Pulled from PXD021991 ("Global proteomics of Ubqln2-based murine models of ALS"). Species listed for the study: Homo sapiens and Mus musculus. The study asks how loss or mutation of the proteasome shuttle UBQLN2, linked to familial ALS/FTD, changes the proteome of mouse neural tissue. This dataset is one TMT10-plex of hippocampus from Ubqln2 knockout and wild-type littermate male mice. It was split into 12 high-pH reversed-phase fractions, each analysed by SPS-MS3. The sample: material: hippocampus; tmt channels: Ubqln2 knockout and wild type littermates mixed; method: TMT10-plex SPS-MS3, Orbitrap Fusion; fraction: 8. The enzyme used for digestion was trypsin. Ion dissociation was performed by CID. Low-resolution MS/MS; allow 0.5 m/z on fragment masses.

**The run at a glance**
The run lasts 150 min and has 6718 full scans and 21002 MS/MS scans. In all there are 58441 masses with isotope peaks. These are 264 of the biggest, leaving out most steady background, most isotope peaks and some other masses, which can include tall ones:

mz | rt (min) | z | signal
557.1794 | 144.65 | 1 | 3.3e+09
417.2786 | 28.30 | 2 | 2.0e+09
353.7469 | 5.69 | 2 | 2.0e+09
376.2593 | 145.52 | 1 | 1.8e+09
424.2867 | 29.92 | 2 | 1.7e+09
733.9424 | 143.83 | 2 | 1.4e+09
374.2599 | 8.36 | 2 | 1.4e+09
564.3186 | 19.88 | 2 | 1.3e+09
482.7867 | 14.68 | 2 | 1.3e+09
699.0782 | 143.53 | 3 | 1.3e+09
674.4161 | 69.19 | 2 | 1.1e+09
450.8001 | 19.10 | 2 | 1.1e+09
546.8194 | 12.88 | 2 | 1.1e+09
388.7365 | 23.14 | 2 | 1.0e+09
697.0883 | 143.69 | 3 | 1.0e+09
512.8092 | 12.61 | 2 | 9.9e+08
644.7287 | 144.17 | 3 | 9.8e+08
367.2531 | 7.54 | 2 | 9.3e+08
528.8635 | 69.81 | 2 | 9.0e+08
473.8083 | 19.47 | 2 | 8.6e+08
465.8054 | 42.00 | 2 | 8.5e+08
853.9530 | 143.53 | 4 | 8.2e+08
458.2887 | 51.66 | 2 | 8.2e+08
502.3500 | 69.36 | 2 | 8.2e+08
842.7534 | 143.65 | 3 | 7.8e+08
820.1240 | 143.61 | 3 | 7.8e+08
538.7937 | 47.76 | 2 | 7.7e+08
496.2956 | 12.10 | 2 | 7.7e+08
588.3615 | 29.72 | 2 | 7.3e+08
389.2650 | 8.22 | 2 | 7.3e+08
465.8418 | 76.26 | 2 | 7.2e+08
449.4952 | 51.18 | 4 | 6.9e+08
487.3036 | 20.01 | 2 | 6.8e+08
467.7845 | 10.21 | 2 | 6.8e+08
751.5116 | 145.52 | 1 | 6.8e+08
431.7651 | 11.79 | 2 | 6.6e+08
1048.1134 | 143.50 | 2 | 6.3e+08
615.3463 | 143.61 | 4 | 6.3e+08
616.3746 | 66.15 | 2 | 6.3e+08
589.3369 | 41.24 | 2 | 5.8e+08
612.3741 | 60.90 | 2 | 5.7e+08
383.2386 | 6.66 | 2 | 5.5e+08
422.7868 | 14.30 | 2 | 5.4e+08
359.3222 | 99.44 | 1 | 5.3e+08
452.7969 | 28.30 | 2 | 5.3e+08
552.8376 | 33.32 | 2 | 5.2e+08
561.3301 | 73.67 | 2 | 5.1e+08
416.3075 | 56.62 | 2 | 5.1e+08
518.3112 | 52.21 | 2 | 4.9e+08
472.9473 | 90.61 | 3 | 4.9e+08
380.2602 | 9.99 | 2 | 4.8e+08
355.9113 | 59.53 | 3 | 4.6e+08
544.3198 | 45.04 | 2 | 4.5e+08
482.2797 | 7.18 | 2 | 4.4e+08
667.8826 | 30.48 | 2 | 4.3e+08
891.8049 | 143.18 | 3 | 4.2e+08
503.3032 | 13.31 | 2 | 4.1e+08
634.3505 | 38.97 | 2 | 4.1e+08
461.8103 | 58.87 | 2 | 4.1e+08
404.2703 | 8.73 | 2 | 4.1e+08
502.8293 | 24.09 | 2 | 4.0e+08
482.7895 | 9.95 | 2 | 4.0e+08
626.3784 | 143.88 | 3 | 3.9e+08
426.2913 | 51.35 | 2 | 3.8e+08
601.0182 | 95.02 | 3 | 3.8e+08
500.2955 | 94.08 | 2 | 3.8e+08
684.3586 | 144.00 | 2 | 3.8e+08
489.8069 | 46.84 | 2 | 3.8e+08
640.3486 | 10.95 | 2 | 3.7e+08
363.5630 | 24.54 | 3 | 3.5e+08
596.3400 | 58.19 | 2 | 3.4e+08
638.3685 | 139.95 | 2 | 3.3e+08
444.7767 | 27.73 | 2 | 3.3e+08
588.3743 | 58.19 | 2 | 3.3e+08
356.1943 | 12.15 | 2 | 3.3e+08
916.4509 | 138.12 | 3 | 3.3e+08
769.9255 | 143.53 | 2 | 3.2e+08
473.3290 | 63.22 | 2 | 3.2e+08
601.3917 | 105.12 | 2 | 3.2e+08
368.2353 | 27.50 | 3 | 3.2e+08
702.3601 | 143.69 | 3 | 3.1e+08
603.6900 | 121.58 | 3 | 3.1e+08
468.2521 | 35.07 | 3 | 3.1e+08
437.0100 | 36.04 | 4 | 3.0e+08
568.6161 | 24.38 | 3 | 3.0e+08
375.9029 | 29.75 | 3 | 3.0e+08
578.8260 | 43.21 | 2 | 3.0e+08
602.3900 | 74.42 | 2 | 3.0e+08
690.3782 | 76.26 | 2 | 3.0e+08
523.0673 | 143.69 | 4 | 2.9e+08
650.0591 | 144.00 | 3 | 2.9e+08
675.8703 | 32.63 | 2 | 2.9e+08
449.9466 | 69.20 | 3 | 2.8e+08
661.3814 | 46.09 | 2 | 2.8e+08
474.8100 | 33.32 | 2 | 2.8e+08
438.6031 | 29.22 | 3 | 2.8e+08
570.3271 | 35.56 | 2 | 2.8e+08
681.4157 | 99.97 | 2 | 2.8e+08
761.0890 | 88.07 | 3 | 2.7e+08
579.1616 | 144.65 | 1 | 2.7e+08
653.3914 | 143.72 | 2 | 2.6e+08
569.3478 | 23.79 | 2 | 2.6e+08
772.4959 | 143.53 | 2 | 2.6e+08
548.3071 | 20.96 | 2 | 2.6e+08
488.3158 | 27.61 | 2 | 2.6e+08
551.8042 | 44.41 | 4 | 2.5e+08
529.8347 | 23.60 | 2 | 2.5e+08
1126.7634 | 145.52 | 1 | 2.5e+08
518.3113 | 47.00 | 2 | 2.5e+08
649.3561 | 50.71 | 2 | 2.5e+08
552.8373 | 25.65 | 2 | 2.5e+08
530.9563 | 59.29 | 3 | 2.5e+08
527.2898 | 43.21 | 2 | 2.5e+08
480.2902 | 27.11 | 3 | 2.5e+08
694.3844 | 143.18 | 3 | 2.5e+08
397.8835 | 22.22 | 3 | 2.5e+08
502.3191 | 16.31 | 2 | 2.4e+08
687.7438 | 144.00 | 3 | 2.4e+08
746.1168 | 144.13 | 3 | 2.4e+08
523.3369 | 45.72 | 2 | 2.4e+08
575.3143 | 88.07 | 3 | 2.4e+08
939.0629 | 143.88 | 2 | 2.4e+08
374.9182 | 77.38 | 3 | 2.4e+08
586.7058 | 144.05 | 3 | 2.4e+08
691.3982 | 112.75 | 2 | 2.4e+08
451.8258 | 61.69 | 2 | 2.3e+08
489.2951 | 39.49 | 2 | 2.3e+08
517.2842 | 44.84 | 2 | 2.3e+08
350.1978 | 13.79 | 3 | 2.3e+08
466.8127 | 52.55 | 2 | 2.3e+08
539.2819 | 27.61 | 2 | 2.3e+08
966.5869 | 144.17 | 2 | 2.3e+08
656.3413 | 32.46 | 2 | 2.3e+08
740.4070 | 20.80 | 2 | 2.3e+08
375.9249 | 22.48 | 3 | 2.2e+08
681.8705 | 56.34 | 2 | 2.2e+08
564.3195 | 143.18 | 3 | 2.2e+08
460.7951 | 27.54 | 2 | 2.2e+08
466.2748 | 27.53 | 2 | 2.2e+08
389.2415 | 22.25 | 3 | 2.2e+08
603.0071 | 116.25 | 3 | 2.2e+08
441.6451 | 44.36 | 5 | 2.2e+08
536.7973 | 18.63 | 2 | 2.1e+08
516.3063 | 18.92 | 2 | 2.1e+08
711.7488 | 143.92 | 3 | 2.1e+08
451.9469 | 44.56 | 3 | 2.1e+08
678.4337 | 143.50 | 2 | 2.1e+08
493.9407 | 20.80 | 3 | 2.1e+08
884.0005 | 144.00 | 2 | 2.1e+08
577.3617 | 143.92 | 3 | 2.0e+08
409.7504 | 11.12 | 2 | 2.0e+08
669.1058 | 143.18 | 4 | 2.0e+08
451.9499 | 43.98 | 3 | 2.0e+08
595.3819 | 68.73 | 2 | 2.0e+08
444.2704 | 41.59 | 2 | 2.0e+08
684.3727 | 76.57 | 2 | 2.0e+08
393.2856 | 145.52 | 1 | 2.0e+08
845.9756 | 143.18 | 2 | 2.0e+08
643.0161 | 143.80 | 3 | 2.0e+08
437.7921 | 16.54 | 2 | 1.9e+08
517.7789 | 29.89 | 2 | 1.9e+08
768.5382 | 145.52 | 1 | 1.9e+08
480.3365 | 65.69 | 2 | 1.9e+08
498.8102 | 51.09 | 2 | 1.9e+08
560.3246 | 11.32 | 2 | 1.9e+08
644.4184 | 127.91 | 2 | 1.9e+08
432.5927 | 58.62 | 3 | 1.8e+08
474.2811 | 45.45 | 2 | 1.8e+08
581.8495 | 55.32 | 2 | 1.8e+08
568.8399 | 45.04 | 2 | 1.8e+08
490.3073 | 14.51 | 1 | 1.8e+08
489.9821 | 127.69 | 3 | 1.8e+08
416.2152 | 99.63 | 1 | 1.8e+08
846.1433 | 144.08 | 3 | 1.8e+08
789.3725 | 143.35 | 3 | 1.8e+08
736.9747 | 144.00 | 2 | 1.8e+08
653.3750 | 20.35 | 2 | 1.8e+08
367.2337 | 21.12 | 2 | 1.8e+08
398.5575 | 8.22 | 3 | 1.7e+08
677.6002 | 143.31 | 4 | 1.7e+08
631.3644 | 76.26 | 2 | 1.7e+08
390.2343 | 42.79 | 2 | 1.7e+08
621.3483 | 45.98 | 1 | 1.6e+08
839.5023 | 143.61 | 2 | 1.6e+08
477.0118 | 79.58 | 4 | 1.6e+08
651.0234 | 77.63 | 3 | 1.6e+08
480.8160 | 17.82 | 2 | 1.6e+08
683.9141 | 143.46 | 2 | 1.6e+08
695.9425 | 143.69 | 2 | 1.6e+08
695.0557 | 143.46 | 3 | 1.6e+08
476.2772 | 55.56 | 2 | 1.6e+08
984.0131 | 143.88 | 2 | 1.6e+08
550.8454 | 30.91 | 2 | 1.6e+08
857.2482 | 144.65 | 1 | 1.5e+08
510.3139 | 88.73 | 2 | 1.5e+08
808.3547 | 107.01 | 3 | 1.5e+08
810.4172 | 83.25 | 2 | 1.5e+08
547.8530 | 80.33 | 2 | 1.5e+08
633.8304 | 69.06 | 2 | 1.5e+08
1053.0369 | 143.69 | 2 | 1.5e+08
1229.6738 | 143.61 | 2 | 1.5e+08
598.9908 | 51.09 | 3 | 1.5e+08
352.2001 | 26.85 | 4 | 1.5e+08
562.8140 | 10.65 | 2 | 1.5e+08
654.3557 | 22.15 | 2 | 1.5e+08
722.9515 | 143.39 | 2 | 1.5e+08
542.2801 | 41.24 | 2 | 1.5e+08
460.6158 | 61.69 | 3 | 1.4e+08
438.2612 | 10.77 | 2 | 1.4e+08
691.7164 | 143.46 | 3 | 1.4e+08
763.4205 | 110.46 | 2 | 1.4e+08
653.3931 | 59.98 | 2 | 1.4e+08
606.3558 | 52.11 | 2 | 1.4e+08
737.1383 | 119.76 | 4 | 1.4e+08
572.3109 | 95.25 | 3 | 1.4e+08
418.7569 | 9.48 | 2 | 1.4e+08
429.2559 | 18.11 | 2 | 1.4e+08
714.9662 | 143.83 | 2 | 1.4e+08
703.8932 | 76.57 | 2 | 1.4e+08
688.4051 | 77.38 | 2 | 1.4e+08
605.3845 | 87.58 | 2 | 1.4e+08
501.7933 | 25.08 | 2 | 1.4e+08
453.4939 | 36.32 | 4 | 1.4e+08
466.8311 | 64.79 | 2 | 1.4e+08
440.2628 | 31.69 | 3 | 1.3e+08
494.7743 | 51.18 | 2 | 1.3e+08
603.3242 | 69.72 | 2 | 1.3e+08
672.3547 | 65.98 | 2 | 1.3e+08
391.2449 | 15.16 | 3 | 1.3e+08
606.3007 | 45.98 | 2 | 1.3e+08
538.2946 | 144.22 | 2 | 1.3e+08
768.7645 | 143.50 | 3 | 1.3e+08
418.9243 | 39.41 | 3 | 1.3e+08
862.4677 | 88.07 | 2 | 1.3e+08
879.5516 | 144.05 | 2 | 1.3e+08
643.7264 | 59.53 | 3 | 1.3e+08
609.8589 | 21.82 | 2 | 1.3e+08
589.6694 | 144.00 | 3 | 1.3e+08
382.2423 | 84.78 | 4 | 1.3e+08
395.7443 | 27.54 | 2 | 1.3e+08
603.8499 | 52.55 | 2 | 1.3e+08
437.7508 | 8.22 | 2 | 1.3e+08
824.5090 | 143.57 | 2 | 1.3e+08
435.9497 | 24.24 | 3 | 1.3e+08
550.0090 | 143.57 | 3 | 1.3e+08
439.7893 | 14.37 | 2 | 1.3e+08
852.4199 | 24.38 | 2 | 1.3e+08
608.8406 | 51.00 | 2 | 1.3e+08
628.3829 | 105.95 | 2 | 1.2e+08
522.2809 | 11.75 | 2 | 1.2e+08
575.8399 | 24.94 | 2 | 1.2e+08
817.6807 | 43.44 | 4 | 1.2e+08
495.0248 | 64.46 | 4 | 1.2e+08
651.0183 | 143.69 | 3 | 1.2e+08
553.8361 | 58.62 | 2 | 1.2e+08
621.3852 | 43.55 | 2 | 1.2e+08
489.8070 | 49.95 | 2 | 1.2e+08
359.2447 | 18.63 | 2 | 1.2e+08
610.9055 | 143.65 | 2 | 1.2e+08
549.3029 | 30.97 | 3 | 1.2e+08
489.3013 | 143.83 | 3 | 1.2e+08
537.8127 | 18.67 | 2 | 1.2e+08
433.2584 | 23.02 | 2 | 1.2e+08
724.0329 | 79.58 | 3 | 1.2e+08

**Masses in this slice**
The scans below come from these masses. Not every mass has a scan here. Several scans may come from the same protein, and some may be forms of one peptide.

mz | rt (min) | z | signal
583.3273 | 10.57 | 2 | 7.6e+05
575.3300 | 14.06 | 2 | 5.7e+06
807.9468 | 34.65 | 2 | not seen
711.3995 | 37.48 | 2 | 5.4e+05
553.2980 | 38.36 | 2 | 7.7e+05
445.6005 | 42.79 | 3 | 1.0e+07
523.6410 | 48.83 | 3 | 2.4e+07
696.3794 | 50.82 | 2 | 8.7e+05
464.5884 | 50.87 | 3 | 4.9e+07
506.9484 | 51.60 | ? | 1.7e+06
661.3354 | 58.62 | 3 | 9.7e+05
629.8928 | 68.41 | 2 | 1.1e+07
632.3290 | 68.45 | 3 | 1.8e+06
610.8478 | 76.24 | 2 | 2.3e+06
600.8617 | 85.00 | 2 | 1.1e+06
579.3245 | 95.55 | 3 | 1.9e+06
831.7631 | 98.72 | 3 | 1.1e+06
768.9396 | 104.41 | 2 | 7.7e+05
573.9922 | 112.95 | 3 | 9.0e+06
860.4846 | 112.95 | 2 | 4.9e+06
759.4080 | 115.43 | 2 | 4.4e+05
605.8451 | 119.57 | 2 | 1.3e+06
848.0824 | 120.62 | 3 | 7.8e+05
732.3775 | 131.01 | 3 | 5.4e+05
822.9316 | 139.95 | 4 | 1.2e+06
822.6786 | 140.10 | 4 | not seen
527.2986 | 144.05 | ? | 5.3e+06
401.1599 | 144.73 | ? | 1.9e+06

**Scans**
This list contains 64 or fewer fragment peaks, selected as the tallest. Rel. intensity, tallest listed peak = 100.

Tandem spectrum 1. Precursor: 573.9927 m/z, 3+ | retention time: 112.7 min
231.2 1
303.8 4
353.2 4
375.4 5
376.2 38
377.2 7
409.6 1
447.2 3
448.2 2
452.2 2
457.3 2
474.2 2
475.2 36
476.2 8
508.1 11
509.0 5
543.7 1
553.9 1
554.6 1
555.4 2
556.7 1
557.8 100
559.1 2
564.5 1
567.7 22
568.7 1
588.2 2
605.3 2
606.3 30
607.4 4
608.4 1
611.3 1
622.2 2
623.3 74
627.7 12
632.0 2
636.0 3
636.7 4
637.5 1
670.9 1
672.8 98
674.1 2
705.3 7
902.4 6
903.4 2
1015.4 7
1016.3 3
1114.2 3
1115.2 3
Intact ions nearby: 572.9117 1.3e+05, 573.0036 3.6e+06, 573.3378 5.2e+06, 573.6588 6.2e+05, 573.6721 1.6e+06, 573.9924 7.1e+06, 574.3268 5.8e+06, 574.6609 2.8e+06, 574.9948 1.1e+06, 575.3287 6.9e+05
Matched peaks: 376.2 is y1 +K(+229.16); 475.2 is y2 +V; 606.3 is y3 +M; 303.8 is y3²⁺; 705.3 is y4 +V; 353.2 is y4²⁺; 474.2 is y6²⁺ +EI; 567.7 is y8²⁺ +EG; 632.0 is y9²⁺ +E; 902.4 is b6; 1015.4 is b7 +I; 508.1 is b7²⁺; 557.8 is b8²⁺ +V; 623.3 is b9²⁺ +M; 672.8 is b10²⁺ +V; 377.2 is y1 13C; 476.2 is y2 13C; 607.4 is y3 13C; 903.4 is b6 13C; 1016.3 is b7 13C
Interpretation: (+229.16)-VEEEGEIVMVK(+229.16)
Estimated confidence: confident
Also possible: -
From: Rap guanine nucleotide exchange factor 2 (Rapgef2, Q8CHG7)

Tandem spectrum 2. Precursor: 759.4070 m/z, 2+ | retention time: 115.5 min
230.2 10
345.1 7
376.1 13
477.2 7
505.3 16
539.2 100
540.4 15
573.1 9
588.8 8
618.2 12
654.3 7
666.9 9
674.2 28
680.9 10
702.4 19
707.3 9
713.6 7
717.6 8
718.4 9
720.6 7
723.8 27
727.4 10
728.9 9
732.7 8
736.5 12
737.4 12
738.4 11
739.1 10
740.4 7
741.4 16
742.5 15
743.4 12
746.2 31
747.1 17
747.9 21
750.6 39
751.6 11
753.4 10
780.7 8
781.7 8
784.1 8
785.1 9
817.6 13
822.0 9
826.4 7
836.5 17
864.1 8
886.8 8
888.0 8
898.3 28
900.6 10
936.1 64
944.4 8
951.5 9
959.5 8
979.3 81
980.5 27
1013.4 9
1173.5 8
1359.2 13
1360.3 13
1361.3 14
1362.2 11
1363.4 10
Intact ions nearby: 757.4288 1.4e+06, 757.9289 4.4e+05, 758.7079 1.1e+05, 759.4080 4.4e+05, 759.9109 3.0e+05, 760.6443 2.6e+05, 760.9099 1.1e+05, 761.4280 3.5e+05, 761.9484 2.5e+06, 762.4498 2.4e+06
Matched peaks: 376.1 is y1 +K(+229.16); 539.2 is y2 +Y; 654.3 is y3 +D; 753.4 is y4 +V; 900.6 is y5 +F; 1013.4 is y6 +L; 1173.5 is y7 +C(+57.02); 345.1 is b1 +(+229.16)-D; 505.3 is b2 +C(+57.02); 618.2 is b3 +L; 864.1 is b5 +FV; 979.3 is b6 +D; 477.2 is a2; 750.6 is precursor-H2O²⁺; 980.5 is b6 13C
Interpretation: (+229.16)-DC(+57.02)LFVDYK(+229.16)
Estimated confidence: confident
Also possible: -
From: Disks large homolog 5 (Dlg5, E9Q9R9)

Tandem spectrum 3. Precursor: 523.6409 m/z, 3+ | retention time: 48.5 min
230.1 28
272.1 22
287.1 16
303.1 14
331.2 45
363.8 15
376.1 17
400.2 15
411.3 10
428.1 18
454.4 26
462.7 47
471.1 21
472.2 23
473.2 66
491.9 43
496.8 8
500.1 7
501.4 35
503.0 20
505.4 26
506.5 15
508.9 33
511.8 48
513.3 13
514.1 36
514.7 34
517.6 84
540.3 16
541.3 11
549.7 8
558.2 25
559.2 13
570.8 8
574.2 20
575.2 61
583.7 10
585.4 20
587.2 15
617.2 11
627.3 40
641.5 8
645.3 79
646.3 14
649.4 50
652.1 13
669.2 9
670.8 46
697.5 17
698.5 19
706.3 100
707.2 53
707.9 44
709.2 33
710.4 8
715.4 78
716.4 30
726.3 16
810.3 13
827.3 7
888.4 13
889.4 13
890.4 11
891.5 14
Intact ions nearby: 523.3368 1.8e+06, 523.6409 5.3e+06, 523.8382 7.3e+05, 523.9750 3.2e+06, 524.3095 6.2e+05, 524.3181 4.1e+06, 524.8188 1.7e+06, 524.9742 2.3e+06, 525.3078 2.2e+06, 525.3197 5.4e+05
Matched peaks: 272.1 is y2 +PR; 428.1 is y3 +R; 726.3 is y7; 363.8 is y7²⁺; 827.3 is y8 +T; 462.7 is y9²⁺ +P; 549.7 is y11²⁺ +SS; 585.4 is y12²⁺ +A; 287.1 is b1 +(+229.16)-G; 400.2 is b2 +L; 558.2 is b4 +AS; 645.3 is b5 +S; 514.7 is b10²⁺; 649.4 is b12²⁺ +LR; 411.3 is y3-NH3; 540.3 is b4-H2O; 517.6 is precursor-H2O³⁺; 646.3 is b5 13C
Interpretation: (+229.16)-GLASSPTGGALRPR
Estimated confidence: confident
Also possible: -
From: Proline-rich transmembrane protein 3 (Prrt3, Q6PE13)

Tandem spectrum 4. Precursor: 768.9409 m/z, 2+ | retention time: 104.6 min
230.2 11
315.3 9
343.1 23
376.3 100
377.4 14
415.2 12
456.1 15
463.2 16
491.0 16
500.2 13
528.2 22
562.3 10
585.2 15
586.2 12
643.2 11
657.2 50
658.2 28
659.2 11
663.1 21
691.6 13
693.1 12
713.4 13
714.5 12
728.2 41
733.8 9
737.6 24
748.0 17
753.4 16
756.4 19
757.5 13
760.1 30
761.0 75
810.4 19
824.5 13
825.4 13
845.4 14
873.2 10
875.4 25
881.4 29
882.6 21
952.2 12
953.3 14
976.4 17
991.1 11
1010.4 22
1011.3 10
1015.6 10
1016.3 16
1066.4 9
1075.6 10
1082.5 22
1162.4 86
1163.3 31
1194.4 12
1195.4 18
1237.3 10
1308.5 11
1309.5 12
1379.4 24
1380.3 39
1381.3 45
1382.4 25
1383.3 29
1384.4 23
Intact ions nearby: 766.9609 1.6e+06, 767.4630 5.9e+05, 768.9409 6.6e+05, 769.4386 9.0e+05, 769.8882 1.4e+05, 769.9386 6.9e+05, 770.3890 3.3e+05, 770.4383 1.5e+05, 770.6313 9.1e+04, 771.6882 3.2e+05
Matched peaks: 376.3 is y1 +K(+229.16); 463.2 is y2 +S; 824.5 is y5 +MTE; 343.1 is b1 +(+229.16)-L; 456.1 is b2 +I; 585.2 is b3 +E; 713.4 is b4 +Q; 315.3 is a1; 760.1 is precursor-H2O²⁺; 377.4 is y1 13C
Interpretation: (+229.16)-LIEQMTESK(+229.16)
Estimated confidence: probable
Also possible: -
From: RAD50-interacting protein 1 (Rint1, Q8BZ36)

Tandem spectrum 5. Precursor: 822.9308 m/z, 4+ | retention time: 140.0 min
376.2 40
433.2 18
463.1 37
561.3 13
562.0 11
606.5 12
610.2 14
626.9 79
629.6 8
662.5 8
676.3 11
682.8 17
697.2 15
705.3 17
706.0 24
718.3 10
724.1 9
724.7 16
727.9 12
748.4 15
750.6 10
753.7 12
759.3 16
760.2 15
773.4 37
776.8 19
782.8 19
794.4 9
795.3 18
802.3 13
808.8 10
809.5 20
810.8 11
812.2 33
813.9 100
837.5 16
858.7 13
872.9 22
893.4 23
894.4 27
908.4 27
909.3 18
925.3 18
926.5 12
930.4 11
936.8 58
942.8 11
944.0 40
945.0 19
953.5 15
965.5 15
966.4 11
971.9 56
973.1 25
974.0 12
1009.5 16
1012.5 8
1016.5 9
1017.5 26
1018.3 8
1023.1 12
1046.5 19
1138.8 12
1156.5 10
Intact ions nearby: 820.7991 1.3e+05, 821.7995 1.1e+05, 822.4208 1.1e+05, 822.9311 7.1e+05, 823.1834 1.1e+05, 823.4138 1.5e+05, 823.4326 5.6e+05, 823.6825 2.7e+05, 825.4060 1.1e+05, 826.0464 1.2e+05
Matched peaks: 376.2 is y1 +K(+229.16); 463.1 is y2 +S; 610.2 is y3 +F; 697.2 is y4 +S; 812.2 is y5 +D; 925.3 is y6 +L; 1012.5 is y7 +S; 1156.5 is y9 +GS; 893.4 is b6; 626.9 is b9²⁺ +VME; 773.4 is b12²⁺ +PPV; 837.5 is b14²⁺ +GA; 872.9 is b15²⁺ +A; 944.0 is b17²⁺ +AA; 1023.1 is b19²⁺ +GT; 795.3 is y5-NH3; 908.4 is b16²⁺ or y6-NH3; 926.5 is y6 13C
Interpretation: (+229.16)-TSLPQHVMEPPVGAAAAGTSGSSLDSFSK(+229.16) as its M+1 isotope
Estimated confidence: confident
Also possible: -
From: Proline-rich transmembrane protein 3 (Prrt3, Q6PE13)

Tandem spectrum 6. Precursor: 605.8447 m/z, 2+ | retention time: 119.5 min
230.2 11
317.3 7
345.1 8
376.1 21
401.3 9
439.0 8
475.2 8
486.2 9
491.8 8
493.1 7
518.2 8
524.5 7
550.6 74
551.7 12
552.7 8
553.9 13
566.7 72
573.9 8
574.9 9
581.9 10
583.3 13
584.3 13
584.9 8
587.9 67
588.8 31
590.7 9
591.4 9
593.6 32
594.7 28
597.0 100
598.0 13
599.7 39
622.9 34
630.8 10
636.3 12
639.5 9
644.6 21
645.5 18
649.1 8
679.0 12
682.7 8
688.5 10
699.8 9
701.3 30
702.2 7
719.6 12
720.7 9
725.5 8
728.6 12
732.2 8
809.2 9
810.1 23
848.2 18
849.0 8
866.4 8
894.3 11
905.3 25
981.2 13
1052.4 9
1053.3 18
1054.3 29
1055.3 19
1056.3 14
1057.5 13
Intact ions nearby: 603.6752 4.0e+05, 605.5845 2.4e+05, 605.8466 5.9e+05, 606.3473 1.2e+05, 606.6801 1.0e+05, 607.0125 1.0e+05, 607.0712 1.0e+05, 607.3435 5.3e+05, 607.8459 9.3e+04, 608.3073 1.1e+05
Matched peaks: 622.9 is y5; 894.3 is y8 +ASL; 317.3 is b1 +(+229.16)-S; 475.2 is b3 +AS; 701.3 is b5 +LL; 848.2 is b6 +F; 905.3 is b7 +G; 493.1 is y4-NH3; 597.0 is precursor-H2O²⁺; 702.2 is b5 13C
Interpretation: (+229.16)-SASLLFGMR
Estimated confidence: probable
Also possible: -
From: Amyloid beta precursor protein binding family B member 1 (Apbb1, Q9QXJ1)

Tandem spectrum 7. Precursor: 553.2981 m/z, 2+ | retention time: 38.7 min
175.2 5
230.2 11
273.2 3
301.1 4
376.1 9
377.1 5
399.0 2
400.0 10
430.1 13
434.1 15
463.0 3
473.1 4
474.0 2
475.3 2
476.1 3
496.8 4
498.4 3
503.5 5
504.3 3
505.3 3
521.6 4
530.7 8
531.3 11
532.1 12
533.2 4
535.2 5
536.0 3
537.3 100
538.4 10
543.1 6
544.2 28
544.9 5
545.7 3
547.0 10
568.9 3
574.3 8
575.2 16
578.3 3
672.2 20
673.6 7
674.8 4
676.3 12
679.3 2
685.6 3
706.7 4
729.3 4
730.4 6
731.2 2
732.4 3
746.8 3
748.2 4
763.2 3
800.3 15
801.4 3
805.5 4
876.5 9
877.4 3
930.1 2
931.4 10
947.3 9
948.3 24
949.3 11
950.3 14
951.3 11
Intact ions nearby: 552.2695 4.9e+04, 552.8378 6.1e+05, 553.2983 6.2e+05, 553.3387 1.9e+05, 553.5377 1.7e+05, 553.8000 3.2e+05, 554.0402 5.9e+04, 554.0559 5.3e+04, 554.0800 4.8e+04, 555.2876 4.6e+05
Matched peaks: 434.1 is y3 +QMR; 676.3 is y5 +LE; 301.1 is b1 +(+229.16)-A; 430.1 is b2 +E; 672.2 is b4 +LE; 800.3 is b5 +Q; 931.4 is b6 +M; 544.2 is precursor-H2O²⁺; 801.4 is b5 13C
Interpretation: (+229.16)-AELEQMR
Estimated confidence: probable
Also possible: -
From: Liprin-alpha 1 (Ppfia1, B8QI33)

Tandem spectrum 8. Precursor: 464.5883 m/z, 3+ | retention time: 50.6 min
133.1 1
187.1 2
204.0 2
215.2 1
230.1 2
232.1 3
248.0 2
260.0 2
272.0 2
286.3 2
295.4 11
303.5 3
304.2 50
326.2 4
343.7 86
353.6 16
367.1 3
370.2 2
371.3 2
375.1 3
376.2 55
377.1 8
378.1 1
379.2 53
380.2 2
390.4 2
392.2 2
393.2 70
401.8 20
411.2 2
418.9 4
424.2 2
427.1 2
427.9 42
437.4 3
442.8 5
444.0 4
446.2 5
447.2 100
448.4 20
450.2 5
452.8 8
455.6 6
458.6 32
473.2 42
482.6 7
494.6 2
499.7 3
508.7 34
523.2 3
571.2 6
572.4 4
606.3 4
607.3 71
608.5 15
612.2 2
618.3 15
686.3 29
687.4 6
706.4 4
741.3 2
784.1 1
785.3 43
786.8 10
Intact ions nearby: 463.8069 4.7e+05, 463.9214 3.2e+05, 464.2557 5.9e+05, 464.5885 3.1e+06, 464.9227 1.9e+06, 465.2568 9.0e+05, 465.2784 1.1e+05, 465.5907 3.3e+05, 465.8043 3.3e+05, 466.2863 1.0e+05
Matched peaks: 376.2 is y1 +K(+229.16); 447.2 is y2 +A; 607.3 is y3 +C(+57.02); 304.2 is y3²⁺; 706.4 is y4 +V; 353.6 is y4²⁺; 411.2 is y5²⁺ +D; 367.1 is b1 +(+229.16)-H; 424.2 is b2 +G; 571.2 is b3 +F; 686.3 is b4 +D; 343.7 is b4²⁺; 785.3 is b5 +V; 393.2 is b5²⁺; 473.2 is b6²⁺ +C(+57.02); 508.7 is b7²⁺ +A; 458.6 is precursor-H2O³⁺; 377.1 is y1 13C; 448.4 is y2 13C; 687.4 is b4 13C
Interpretation: (+229.16)-HGFDVC(+57.02)AK(+229.16)
Estimated confidence: confident
Also possible: -
From: Solute carrier family 12 member 5 (Slc12a5, Q91V14)

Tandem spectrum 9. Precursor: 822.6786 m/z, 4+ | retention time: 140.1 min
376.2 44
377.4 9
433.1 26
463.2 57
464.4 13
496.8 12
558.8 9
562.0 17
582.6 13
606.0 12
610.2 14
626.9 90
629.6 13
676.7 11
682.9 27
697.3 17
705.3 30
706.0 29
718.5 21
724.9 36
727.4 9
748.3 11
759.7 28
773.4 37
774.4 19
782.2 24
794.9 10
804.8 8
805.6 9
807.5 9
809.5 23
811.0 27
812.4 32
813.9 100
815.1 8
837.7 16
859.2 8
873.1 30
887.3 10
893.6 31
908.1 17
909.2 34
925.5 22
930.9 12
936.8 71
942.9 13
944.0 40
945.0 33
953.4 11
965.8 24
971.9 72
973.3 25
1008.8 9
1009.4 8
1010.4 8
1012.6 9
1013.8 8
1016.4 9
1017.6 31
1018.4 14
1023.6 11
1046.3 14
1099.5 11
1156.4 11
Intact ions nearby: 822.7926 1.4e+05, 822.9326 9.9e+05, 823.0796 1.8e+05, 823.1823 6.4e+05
Matched peaks: 376.2 is y1 +K(+229.16); 463.2 is y2 +S; 610.2 is y3 +F; 697.3 is y4 +S; 812.4 is y5 +D; 925.5 is y6 +L; 1012.6 is y7 +S; 1099.5 is y8 +S; 1156.4 is y9 +G; 893.6 is b6; 496.8 is b7²⁺ +V; 626.9 is b9²⁺ +ME; 773.4 is b12²⁺ +PPV; 837.7 is b14²⁺ +GA; 873.1 is b15²⁺ +A; 944.0 is b17²⁺ +AA; 1009.4 is y20-H2O²⁺; 1013.8 is b19-H2O²⁺
Interpretation: (+229.16)-TSLPQHVMEPPVGAAAAGTSGSSLDSFSK(+229.16)
Estimated confidence: confident
Also possible: -
From: Proline-rich transmembrane protein 3 (Prrt3, Q6PE13)

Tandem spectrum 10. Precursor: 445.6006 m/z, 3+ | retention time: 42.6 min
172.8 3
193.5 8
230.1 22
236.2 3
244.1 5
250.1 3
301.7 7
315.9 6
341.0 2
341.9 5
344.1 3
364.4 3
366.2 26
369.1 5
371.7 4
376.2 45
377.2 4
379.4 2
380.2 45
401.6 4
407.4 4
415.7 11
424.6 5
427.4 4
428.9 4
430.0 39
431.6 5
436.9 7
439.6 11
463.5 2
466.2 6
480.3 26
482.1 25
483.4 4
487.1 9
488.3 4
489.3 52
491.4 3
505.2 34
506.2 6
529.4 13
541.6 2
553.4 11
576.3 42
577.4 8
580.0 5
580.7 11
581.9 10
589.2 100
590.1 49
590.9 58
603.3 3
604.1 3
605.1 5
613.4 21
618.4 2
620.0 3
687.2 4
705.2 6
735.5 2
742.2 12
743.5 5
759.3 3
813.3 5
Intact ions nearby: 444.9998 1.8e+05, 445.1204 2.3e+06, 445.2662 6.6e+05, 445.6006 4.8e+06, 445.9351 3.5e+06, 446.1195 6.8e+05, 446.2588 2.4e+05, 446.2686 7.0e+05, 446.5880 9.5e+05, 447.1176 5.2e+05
Matched peaks: 376.2 is y1 +K(+229.16); 505.2 is y2 +E; 576.3 is y3 +A; 705.2 is y4 +E; 193.5 is b1²⁺ +(+229.16)-R; 759.3 is b4 +LME; 380.2 is b4²⁺; 415.7 is b5²⁺ +A; 480.3 is b6²⁺ +E; 487.1 is y2-H2O; 613.4 is b3-NH3; 439.6 is precursor-H2O³⁺; 377.2 is y1 13C; 506.2 is y2 13C; 577.4 is y3 13C
Interpretation: (+229.16)-RLMEAEK(+229.16)
Estimated confidence: confident
Also possible: -
From: Solute carrier family 12 member 5 (Slc12a5, Q91V14) (or a close relative)

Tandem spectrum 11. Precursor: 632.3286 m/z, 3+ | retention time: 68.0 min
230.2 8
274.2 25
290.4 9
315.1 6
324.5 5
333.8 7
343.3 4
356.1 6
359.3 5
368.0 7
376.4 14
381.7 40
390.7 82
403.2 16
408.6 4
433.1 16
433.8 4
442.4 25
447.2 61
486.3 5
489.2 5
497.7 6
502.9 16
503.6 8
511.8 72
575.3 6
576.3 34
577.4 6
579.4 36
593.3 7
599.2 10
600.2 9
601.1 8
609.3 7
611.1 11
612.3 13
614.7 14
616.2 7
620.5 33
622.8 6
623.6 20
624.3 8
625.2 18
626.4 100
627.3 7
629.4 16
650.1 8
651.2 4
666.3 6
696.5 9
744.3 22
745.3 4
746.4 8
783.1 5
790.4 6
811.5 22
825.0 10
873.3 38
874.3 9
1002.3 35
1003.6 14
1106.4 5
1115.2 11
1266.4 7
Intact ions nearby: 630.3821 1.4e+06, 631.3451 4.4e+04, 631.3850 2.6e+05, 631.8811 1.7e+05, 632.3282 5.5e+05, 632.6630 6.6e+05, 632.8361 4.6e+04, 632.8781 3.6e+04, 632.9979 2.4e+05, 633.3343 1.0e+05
Matched peaks: 274.2 is y2 +VR; 403.2 is y3 +E; 629.4 is y5 +PE; 744.3 is y6 +D; 873.3 is y7 +E; 1002.3 is y8 +E; 343.3 is b1 +(+229.16)-L; 442.4 is b2 +V; 579.4 is b3 +H; 290.4 is b3²⁺; 666.3 is b4 +S; 333.8 is b4²⁺; 390.7 is b5²⁺ +N; 447.2 is b6²⁺ +L; 511.8 is b7²⁺ +E; 576.3 is b8²⁺ +E; 811.5 is b12²⁺; 612.3 is y5-NH3; 502.9 is b7-H2O²⁺; 625.2 is b9-NH3²⁺ or b9-H2O²⁺; 626.4 is precursor-H2O³⁺; 745.3 is y6 13C; 874.3 is y7 13C
Interpretation: (+229.16)-LVHSNLEEDPEEVR
Estimated confidence: confident
Also possible: -
From: Intraflagellar transport protein 22 homolog (Ift22, Q9DAI2)

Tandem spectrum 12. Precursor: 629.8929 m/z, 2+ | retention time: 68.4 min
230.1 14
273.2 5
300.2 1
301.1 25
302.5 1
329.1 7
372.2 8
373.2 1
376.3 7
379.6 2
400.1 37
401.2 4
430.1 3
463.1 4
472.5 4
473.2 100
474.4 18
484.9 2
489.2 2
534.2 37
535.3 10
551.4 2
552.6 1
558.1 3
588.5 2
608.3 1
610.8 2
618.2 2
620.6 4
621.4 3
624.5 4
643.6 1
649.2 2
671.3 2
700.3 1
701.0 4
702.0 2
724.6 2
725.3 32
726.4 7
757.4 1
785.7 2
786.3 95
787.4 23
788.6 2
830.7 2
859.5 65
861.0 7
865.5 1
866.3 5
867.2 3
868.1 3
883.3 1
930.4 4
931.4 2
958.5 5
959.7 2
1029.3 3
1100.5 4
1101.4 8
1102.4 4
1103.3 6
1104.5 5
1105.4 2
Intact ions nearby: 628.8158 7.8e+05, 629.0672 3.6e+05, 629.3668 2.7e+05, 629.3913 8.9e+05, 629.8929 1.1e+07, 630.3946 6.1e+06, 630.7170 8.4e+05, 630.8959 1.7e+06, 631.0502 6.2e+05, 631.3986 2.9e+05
Matched peaks: 376.3 is y1 +K(+229.16); 473.2 is y2 +P; 930.4 is y6; 329.1 is b1 +(+229.16)-V; 430.1 is b2 +T; 558.1 is b3 +Q; 671.3 is b4 +L; 786.3 is b5 +D; 866.3 is b6-NH3; 301.1 is a1; 474.4 is y2 13C; 787.4 is b5 13C; 867.2 is b6-NH3 13C; 931.4 is y6 13C
Interpretation: (+229.16)-VTQLDPK(+229.16)
Estimated confidence: probable
Also possible: -
From: Actin-binding protein WASF1 (Wasf1, Q8R5H6) (or a close relative)

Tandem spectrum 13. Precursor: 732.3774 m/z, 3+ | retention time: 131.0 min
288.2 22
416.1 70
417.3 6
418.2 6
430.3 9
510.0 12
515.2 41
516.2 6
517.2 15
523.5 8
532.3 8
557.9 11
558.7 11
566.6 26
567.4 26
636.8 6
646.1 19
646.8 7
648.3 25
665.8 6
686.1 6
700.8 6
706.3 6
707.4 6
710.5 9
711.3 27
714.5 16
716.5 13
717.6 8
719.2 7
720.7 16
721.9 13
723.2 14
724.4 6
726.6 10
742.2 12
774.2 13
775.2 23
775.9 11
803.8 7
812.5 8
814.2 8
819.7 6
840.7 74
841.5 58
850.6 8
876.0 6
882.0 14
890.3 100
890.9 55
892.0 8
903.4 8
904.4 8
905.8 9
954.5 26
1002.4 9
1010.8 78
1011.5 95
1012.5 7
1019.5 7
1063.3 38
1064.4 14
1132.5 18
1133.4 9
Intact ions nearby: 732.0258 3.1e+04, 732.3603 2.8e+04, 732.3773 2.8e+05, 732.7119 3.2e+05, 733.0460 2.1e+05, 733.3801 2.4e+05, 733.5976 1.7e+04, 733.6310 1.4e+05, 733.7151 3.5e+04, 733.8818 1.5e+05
Matched peaks: 288.2 is y2 +IR; 416.1 is y3 +Q; 515.2 is y4 +V; 774.2 is y6 +QM; 903.4 is y7 +E; 1063.3 is y8 +C(+57.02); 532.3 is y8²⁺; 430.3 is b2 +(+229.16)-SI; 517.2 is b3 +S; 742.2 is b5 +PQ; 1019.5 is b7 +YN; 1132.5 is b8 +I; 566.6 is b8²⁺; 646.8 is b9²⁺ +C(+57.02); 711.3 is b10²⁺ +E; 775.2 is b11²⁺ +Q; 840.7 is b12²⁺ +M; 890.3 is b13²⁺ +V; 954.5 is b14²⁺ +Q; 1011.5 is b15²⁺ +I; 636.8 is y10-H2O²⁺; 557.9 is b8-H2O²⁺; 646.1 is y5 or y10²⁺; 726.6 is precursor-H2O³⁺; 516.2 is y4 13C; 1064.4 is y8 13C; 1133.4 is b8 13C
Interpretation: (+229.16)-SISPQYNIC(+57.02)EQMVQIR
Estimated confidence: confident
Also possible: -
From: Cytoplasmic FMR1-interacting protein 2 (Cyfip2, Q5SQX6)

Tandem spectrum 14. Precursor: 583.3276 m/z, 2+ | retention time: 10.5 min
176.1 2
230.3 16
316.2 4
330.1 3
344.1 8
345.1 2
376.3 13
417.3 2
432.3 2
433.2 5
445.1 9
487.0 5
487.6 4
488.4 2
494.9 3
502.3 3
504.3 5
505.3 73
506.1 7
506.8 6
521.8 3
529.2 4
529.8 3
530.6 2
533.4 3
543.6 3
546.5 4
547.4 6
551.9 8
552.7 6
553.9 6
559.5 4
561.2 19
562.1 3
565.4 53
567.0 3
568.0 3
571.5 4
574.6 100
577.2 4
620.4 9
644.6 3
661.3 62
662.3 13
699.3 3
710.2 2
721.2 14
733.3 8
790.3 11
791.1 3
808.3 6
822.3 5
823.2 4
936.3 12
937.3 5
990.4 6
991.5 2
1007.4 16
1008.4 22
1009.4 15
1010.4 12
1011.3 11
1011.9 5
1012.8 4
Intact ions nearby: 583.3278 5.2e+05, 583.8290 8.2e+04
Matched peaks: no ion series assigned
Interpretation: none found

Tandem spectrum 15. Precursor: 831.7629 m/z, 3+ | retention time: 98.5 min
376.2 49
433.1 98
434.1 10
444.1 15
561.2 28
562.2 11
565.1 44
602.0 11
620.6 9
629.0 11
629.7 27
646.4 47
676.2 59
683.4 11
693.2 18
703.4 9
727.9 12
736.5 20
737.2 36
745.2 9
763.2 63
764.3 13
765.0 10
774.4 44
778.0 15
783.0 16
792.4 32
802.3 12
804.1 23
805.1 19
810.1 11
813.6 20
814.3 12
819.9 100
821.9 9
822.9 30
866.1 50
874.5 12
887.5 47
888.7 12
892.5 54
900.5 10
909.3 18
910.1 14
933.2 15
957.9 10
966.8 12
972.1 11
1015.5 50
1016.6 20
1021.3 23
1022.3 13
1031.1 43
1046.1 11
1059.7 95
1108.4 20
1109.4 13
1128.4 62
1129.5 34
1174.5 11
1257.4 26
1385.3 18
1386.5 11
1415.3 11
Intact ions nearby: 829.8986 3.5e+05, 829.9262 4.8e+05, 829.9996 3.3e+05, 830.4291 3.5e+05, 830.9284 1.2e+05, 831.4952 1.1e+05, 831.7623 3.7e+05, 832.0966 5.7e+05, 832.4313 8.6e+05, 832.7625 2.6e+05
Matched peaks: 376.2 is y1 +K(+229.16); 433.1 is y2 +G; 561.2 is y3 +Q; 676.2 is y4 +D; 763.2 is y5 +S; 892.5 is y6 +E; 1021.3 is y7 +E; 1108.4 is y8 +S; 683.4 is y10²⁺ +EQ; 804.1 is y12²⁺ +QI; 646.4 is b4; 703.4 is b5 +G; 774.4 is b6 +A; 887.5 is b7 +L; 1015.5 is b8 +Q; 1128.4 is b9 +I; 565.1 is b9²⁺; 1257.4 is b10 +E; 629.7 is b10²⁺; 693.2 is b11²⁺ +Q; 737.2 is b12²⁺ +S; 866.1 is b14²⁺ +EE; 909.3 is b15²⁺ +S; 966.8 is b16²⁺ +D; 1031.1 is b17²⁺ +Q; 1059.7 is b18²⁺ +G; 745.2 is y5-H2O; 727.9 is b12-H2O²⁺; 792.4 is b13-H2O²⁺; 900.5 is b15-H2O²⁺; 957.9 is b16-H2O²⁺; 434.1 is y2 13C; 562.2 is y3 13C; 764.3 is y5 13C; 1016.6 is b8 13C; 1022.3 is y7 13C; 1109.4 is y8 13C; 1129.5 is b9 13C
Interpretation: (+229.16)-SESIGALQIEQSEESDQGK(+229.16)
Estimated confidence: confident
Also possible: -
From: a variant or close relative of Receptor-type tyrosine-protein phosphatase delta (Ptprd, Q64487)

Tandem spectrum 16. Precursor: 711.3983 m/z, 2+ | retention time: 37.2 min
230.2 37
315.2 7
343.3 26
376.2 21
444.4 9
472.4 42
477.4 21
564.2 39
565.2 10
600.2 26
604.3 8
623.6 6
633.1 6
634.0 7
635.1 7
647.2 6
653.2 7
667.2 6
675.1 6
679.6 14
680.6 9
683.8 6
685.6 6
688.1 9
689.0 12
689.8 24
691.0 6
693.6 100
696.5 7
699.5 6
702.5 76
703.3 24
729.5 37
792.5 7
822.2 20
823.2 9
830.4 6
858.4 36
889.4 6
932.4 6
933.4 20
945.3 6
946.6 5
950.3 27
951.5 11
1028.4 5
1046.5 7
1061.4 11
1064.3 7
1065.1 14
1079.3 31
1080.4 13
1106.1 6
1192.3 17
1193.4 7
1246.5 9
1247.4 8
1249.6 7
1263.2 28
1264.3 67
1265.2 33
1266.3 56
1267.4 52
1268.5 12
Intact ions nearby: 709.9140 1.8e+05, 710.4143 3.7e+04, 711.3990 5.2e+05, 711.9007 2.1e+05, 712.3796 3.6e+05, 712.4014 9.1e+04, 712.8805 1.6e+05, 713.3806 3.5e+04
Matched peaks: 376.2 is y1 +K(+229.16); 477.4 is y2 +T; 564.2 is y3 +S; 693.6 is y4 +E; 822.2 is y5 +E; 950.3 is y6 +Q; 1079.3 is y7 +E; 343.3 is b1 +(+229.16)-L; 472.4 is b2 +E; 600.2 is b3 +Q; 729.5 is b4 +E; 858.4 is b5 +E; 945.3 is b6 +S; 1046.5 is b7 +T; 932.4 is y6-H2O; 933.4 is y6-NH3; 1061.4 is y7-H2O; 1028.4 is b7-H2O; 315.2 is a1; 444.4 is a2; 830.4 is a5; 702.5 is precursor-H2O²⁺; 565.2 is y3 13C; 823.2 is y5 13C; 951.5 is y6 13C; 1080.4 is y7 13C
Interpretation: (+229.16)-LEQEESTK(+229.16)
Estimated confidence: confident
Also possible: -
From: Golgin subfamily A member 4 (Golga4, Q91VW5)

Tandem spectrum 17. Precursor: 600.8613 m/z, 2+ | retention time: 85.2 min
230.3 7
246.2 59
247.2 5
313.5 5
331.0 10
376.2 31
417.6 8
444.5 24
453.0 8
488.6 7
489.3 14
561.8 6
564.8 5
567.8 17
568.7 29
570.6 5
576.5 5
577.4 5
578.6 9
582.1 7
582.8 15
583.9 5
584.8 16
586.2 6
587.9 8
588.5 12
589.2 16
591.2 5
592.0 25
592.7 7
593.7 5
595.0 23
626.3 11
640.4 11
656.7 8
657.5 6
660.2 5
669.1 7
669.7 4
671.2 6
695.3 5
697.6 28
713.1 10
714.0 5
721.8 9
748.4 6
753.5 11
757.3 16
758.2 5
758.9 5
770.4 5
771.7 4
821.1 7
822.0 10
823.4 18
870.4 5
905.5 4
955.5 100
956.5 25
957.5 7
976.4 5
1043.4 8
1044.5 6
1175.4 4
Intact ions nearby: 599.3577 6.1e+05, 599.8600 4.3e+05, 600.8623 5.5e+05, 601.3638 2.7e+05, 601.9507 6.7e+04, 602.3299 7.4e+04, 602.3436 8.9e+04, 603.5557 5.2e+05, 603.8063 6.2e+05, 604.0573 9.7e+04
Matched peaks: 246.2 is y2 +AR; 757.3 is y7; 870.4 is y8 +L; 444.5 is b2 +(+229.16)-TL; 640.4 is b4 +PV; 753.5 is b5 +I; 955.5 is b7 +SD; 331.0 is y6²⁺ or b1; 592.0 is precursor-H2O²⁺; 758.2 is y7 13C; 956.5 is b7 13C
Interpretation: (+229.16)-TLPVISDAR
Estimated confidence: confident
Also possible: -
From: Actin-binding protein WASF1 (Wasf1, Q8R5H6)

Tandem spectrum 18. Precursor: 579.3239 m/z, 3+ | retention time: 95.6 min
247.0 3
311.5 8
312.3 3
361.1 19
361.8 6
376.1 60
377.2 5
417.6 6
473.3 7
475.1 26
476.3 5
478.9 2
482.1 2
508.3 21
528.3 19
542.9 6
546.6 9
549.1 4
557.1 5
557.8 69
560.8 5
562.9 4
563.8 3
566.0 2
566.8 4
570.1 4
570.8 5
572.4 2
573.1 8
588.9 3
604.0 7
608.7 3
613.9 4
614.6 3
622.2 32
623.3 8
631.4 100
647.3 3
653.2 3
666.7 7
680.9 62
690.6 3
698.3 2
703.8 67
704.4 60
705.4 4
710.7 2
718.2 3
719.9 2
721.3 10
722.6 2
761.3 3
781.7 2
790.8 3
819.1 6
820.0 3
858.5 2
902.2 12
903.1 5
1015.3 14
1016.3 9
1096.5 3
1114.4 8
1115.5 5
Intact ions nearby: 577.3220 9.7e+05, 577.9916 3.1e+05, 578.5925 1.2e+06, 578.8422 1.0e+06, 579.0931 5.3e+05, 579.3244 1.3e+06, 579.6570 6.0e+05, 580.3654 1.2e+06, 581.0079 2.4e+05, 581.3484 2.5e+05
Against scan 1, this peptide measures about 15.99 Da heavier. Recurring here: scan 1's b6, b7, b7²⁺, b8²⁺, y1 and y2. Shifted by that mass, divided by the ion's charge: scan 1's b9²⁺ to 631.4, b10²⁺ to 680.9, y3 to 622.2, y3²⁺ to 311.5, y4 to 721.3.
Matched peaks: 376.1 is y1 +K(+229.16); 475.1 is y2 +V; 622.2 is y3 +M(+15.99); 311.5 is y3²⁺; 721.3 is y4 +V; 361.1 is y4²⁺; 417.6 is y5²⁺ +I; 704.4 is y10²⁺; 902.2 is b6; 1015.3 is b7 +I; 508.3 is b7²⁺; 1114.4 is b8 +V; 557.8 is b8²⁺; 631.4 is b9²⁺ +M(+15.99); 680.9 is b10²⁺ +V; 377.2 is y1 13C; 623.3 is y3 13C; 903.1 is b6 13C; 1016.3 is b7 13C; 1115.5 is b8 13C
Interpretation: (+229.16)-VEEEGEIVM(+15.99)VK(+229.16)
Estimated confidence: confident
Also possible: -
From: Rap guanine nucleotide exchange factor 2 (Rapgef2, Q8CHG7)

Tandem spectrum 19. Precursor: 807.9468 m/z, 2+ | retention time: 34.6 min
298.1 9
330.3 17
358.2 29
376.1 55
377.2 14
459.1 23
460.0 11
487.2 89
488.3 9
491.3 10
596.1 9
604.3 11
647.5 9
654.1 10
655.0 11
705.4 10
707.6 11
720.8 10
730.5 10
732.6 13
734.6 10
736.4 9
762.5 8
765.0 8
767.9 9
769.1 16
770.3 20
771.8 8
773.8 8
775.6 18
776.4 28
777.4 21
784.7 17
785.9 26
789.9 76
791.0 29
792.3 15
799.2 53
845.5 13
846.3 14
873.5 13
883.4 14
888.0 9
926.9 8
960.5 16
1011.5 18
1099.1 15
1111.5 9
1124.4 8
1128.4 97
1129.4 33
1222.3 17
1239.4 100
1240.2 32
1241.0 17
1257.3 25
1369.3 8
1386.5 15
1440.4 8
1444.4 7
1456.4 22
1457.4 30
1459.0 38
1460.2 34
Matched peaks: 376.1 is y1 +K(+229.16); 491.3 is y2 +D; 604.3 is y3 +I; 846.3 is y5 +NQ; 960.5 is y6 +N; 1128.4 is y8 +PA; 1257.3 is y9 +E; 487.2 is b2 +(+229.16)-QE; 655.0 is b4 +PA; 769.1 is b5 +N; 883.4 is b6 +N; 1124.4 is b8 +QI; 1239.4 is b9 +D; 1111.5 is y8-NH3; 1222.3 is b9-NH3; 330.3 is a1; 459.1 is a2; 358.2 is b1 or y1-H2O; 799.2 is precursor-H2O²⁺; 377.2 is y1 13C; 488.3 is b2 13C; 1129.4 is y8 13C; 1240.2 is b9 13C
Interpretation: (+229.16)-QEPANNQIDK(+229.16)
Estimated confidence: confident
Also possible: -
From: Protocadherin alpha C2 (Pcdhac2, Q91Y09) (or a close relative)

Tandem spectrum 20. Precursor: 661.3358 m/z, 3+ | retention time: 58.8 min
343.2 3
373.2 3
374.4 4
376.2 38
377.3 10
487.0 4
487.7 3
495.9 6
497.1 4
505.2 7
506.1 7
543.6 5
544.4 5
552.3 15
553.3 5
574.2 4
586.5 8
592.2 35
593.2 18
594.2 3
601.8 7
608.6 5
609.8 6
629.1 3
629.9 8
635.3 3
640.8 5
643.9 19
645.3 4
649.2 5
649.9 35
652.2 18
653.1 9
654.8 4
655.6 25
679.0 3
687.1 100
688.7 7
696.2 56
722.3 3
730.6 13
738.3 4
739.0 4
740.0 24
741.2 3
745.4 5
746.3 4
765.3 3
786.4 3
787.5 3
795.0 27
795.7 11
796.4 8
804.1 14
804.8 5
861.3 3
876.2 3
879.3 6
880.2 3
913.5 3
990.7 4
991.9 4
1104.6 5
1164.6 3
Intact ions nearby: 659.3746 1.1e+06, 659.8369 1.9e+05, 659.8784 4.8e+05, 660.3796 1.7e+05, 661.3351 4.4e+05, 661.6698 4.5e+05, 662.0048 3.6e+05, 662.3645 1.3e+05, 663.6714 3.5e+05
Matched peaks: 376.2 is y1 +K(+229.16); 505.2 is y2 +E; 592.2 is y3 +S; 879.3 is y6 +DTA; 745.4 is b5; 876.2 is b6 +M; 552.3 is b8²⁺ +NL; 696.2 is b11²⁺ +DTA; 804.1 is b13²⁺ +SE; 645.3 is y4-H2O; 861.3 is y6-H2O; 687.1 is b11-H2O²⁺; 730.6 is b12-H2O²⁺; 795.0 is b13-H2O²⁺; 655.6 is precursor-H2O³⁺; 377.3 is y1 13C; 880.2 is y6 13C
Interpretation: (+229.16)-GESNQMNLDTASEK(+229.16)
Estimated confidence: confident
Also possible: -
From: E3 ubiquitin-protein ligase RING2 (Rnf2, Q9CQJ4)

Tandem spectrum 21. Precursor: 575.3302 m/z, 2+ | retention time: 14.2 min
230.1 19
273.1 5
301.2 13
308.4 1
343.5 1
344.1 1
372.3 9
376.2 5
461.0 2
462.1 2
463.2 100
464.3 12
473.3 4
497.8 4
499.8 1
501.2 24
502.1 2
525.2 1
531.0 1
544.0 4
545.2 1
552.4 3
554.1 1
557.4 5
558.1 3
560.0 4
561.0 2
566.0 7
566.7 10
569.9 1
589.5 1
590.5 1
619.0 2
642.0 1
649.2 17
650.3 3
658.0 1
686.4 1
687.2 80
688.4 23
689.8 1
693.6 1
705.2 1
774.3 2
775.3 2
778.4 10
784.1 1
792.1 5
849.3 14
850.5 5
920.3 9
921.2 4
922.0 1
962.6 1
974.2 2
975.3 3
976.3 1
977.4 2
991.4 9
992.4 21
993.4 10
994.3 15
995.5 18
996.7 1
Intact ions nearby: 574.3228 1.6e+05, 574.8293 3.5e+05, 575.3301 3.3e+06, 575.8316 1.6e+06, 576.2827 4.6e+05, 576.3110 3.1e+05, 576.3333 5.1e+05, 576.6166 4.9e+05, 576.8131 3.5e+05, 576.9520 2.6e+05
Matched peaks: 376.2 is y1 +K(+229.16); 463.2 is y2 +S; 649.2 is y4 +AD; 778.4 is y5 +E; 849.3 is y6 +A; 301.2 is b1 +(+229.16)-A; 372.3 is b2 +A; 501.2 is b3 +E; 687.2 is b5 +AD; 774.3 is b6 +S; 273.1 is a1; 473.3 is a3; 464.3 is y2 13C; 502.1 is b3 13C; 650.3 is y4 13C; 688.4 is b5 13C
Interpretation: (+229.16)-AAEADSK(+229.16)
Estimated confidence: possible
Also possible: -

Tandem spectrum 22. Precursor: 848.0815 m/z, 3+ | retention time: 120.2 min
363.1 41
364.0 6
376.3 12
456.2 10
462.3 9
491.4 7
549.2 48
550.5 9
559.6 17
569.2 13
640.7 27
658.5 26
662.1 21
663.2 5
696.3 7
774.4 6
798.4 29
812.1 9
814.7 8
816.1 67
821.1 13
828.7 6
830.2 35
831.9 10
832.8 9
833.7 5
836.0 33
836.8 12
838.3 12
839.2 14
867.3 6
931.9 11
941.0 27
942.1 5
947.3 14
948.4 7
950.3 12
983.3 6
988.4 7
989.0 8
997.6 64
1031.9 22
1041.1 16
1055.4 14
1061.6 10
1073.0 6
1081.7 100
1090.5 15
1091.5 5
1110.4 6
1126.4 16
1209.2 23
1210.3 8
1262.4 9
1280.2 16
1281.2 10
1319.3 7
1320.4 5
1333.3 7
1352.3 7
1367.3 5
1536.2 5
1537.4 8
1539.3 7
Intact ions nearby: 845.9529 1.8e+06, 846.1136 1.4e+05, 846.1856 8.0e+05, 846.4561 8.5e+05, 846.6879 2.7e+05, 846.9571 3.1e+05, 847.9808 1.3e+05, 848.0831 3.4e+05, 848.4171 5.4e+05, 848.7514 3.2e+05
Matched peaks: 363.1 is y3 +STR; 462.3 is y4 +V; 549.2 is y5 +S; 662.1 is y6 +I; 947.3 is y9 +VGE; 1061.6 is y10 +N; 821.1 is b5; 950.3 is b6 +E; 1110.4 is b7 +C(+57.02); 1209.2 is b8 +V; 1280.2 is b9 +A; 640.7 is b9²⁺; 1367.3 is b10 +S; 798.4 is b12²⁺ +NN; 941.0 is b15²⁺ +VGE; 997.6 is b16²⁺ +I; 1041.1 is b17²⁺ +S; 774.4 is y7-NH3; 830.2 is y8-H2O; 456.2 is b2-H2O; 867.3 is b14-H2O²⁺; 931.9 is b15-H2O²⁺; 988.4 is b16-H2O²⁺; 1031.9 is b17-H2O²⁺; 1081.7 is b18-H2O²⁺; 1090.5 is b18²⁺ or y20-H2O²⁺; 1262.4 is y12 or b9-H2O; 364.0 is y3 13C; 663.2 is y6 13C; 948.4 is y9 13C; 1210.3 is b8 13C; 1281.2 is b9 13C
Interpretation: (+229.16)-DEAIYEC(+57.02)VASNNVGEISVSTR
Estimated confidence: confident
Also possible: -
From: Receptor-type tyrosine-protein phosphatase delta (Ptprd, Q64487)

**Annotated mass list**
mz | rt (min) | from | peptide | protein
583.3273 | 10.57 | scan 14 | unknown | -
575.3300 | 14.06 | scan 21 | (+229.16)-AAEADSK(+229.16) (uncertain) | -
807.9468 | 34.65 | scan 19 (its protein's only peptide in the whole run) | (+229.16)-QEPANNQIDK(+229.16) | Pcdhac2 (or a close relative) (rests on one peptide)
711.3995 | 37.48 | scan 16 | (+229.16)-LEQEESTK(+229.16) | Golga4
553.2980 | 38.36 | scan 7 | (+229.16)-AELEQMR | Ppfia1
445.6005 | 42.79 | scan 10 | (+229.16)-RLMEAEK(+229.16) | Slc12a5 (or a close relative)
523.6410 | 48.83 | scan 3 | (+229.16)-GLASSPTGGALRPR | Prrt3
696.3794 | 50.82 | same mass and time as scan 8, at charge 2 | (+229.16)-HGFDVC(+57.02)AK(+229.16) | Slc12a5
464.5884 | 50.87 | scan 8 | (+229.16)-HGFDVC(+57.02)AK(+229.16) | Slc12a5
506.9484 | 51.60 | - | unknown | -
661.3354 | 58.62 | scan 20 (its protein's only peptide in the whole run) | (+229.16)-GESNQMNLDTASEK(+229.16) | Rnf2 (rests on one peptide)
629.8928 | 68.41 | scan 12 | (+229.16)-VTQLDPK(+229.16) | Wasf1 (or a close relative)
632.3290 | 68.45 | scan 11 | (+229.16)-LVHSNLEEDPEEVR | Ift22
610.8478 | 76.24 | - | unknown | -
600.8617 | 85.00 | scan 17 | (+229.16)-TLPVISDAR | Wasf1
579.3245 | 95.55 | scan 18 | (+229.16)-VEEEGEIVM(+15.99)VK(+229.16) | Rapgef2
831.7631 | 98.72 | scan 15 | (+229.16)-SESIGALQIEQSEESDQGK(+229.16) | a variant or close relative of Ptprd
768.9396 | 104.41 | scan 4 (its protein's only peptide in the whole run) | (+229.16)-LIEQMTESK(+229.16) | Rint1 (rests on one peptide)
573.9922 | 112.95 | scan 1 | (+229.16)-VEEEGEIVMVK(+229.16) | Rapgef2
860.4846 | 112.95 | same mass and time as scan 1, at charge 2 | (+229.16)-VEEEGEIVMVK(+229.16) | Rapgef2
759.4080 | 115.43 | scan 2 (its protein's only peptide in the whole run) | (+229.16)-DC(+57.02)LFVDYK(+229.16) | Dlg5 (rests on one peptide)
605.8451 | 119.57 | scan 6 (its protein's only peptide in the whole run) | (+229.16)-SASLLFGMR | Apbb1 (rests on one peptide)
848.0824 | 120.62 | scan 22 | (+229.16)-DEAIYEC(+57.02)VASNNVGEISVSTR | Ptprd
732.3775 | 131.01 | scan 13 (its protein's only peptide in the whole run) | (+229.16)-SISPQYNIC(+57.02)EQMVQIR | Cyfip2 (rests on one peptide)
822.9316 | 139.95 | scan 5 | (+229.16)-TSLPQHVMEPPVGAAAAGTSGSSLDSFSK(+229.16) as its M+1 isotope | Prrt3
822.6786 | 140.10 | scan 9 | (+229.16)-TSLPQHVMEPPVGAAAAGTSGSSLDSFSK(+229.16) | Prrt3
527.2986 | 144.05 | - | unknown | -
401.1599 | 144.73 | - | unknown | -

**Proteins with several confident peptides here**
- Scans 3, 5 and 9: 2 peptides of Proline-rich transmembrane protein 3 (Prrt3, Q6PE13). These scans cover residues 829-842 and 873-901 of its 971 residues.
- Scans 8 and 10: 2 peptides of Solute carrier family 12 member 5 (Slc12a5, Q91V14). These scans cover residues 320-327 and 754-760 of its 1138 residues. 1 of the peptides could also come from a close relative.
- Scans 12 and 17: 2 peptides of Actin-binding protein WASF1 (Wasf1, Q8R5H6). These scans cover residues 80-86 and 490-498 of its 559 residues. 1 of the peptides could also come from a close relative.
- Scans 15 and 22: 2 peptides of Receptor-type tyrosine-protein phosphatase delta (Ptprd, Q64487) or of its close relatives.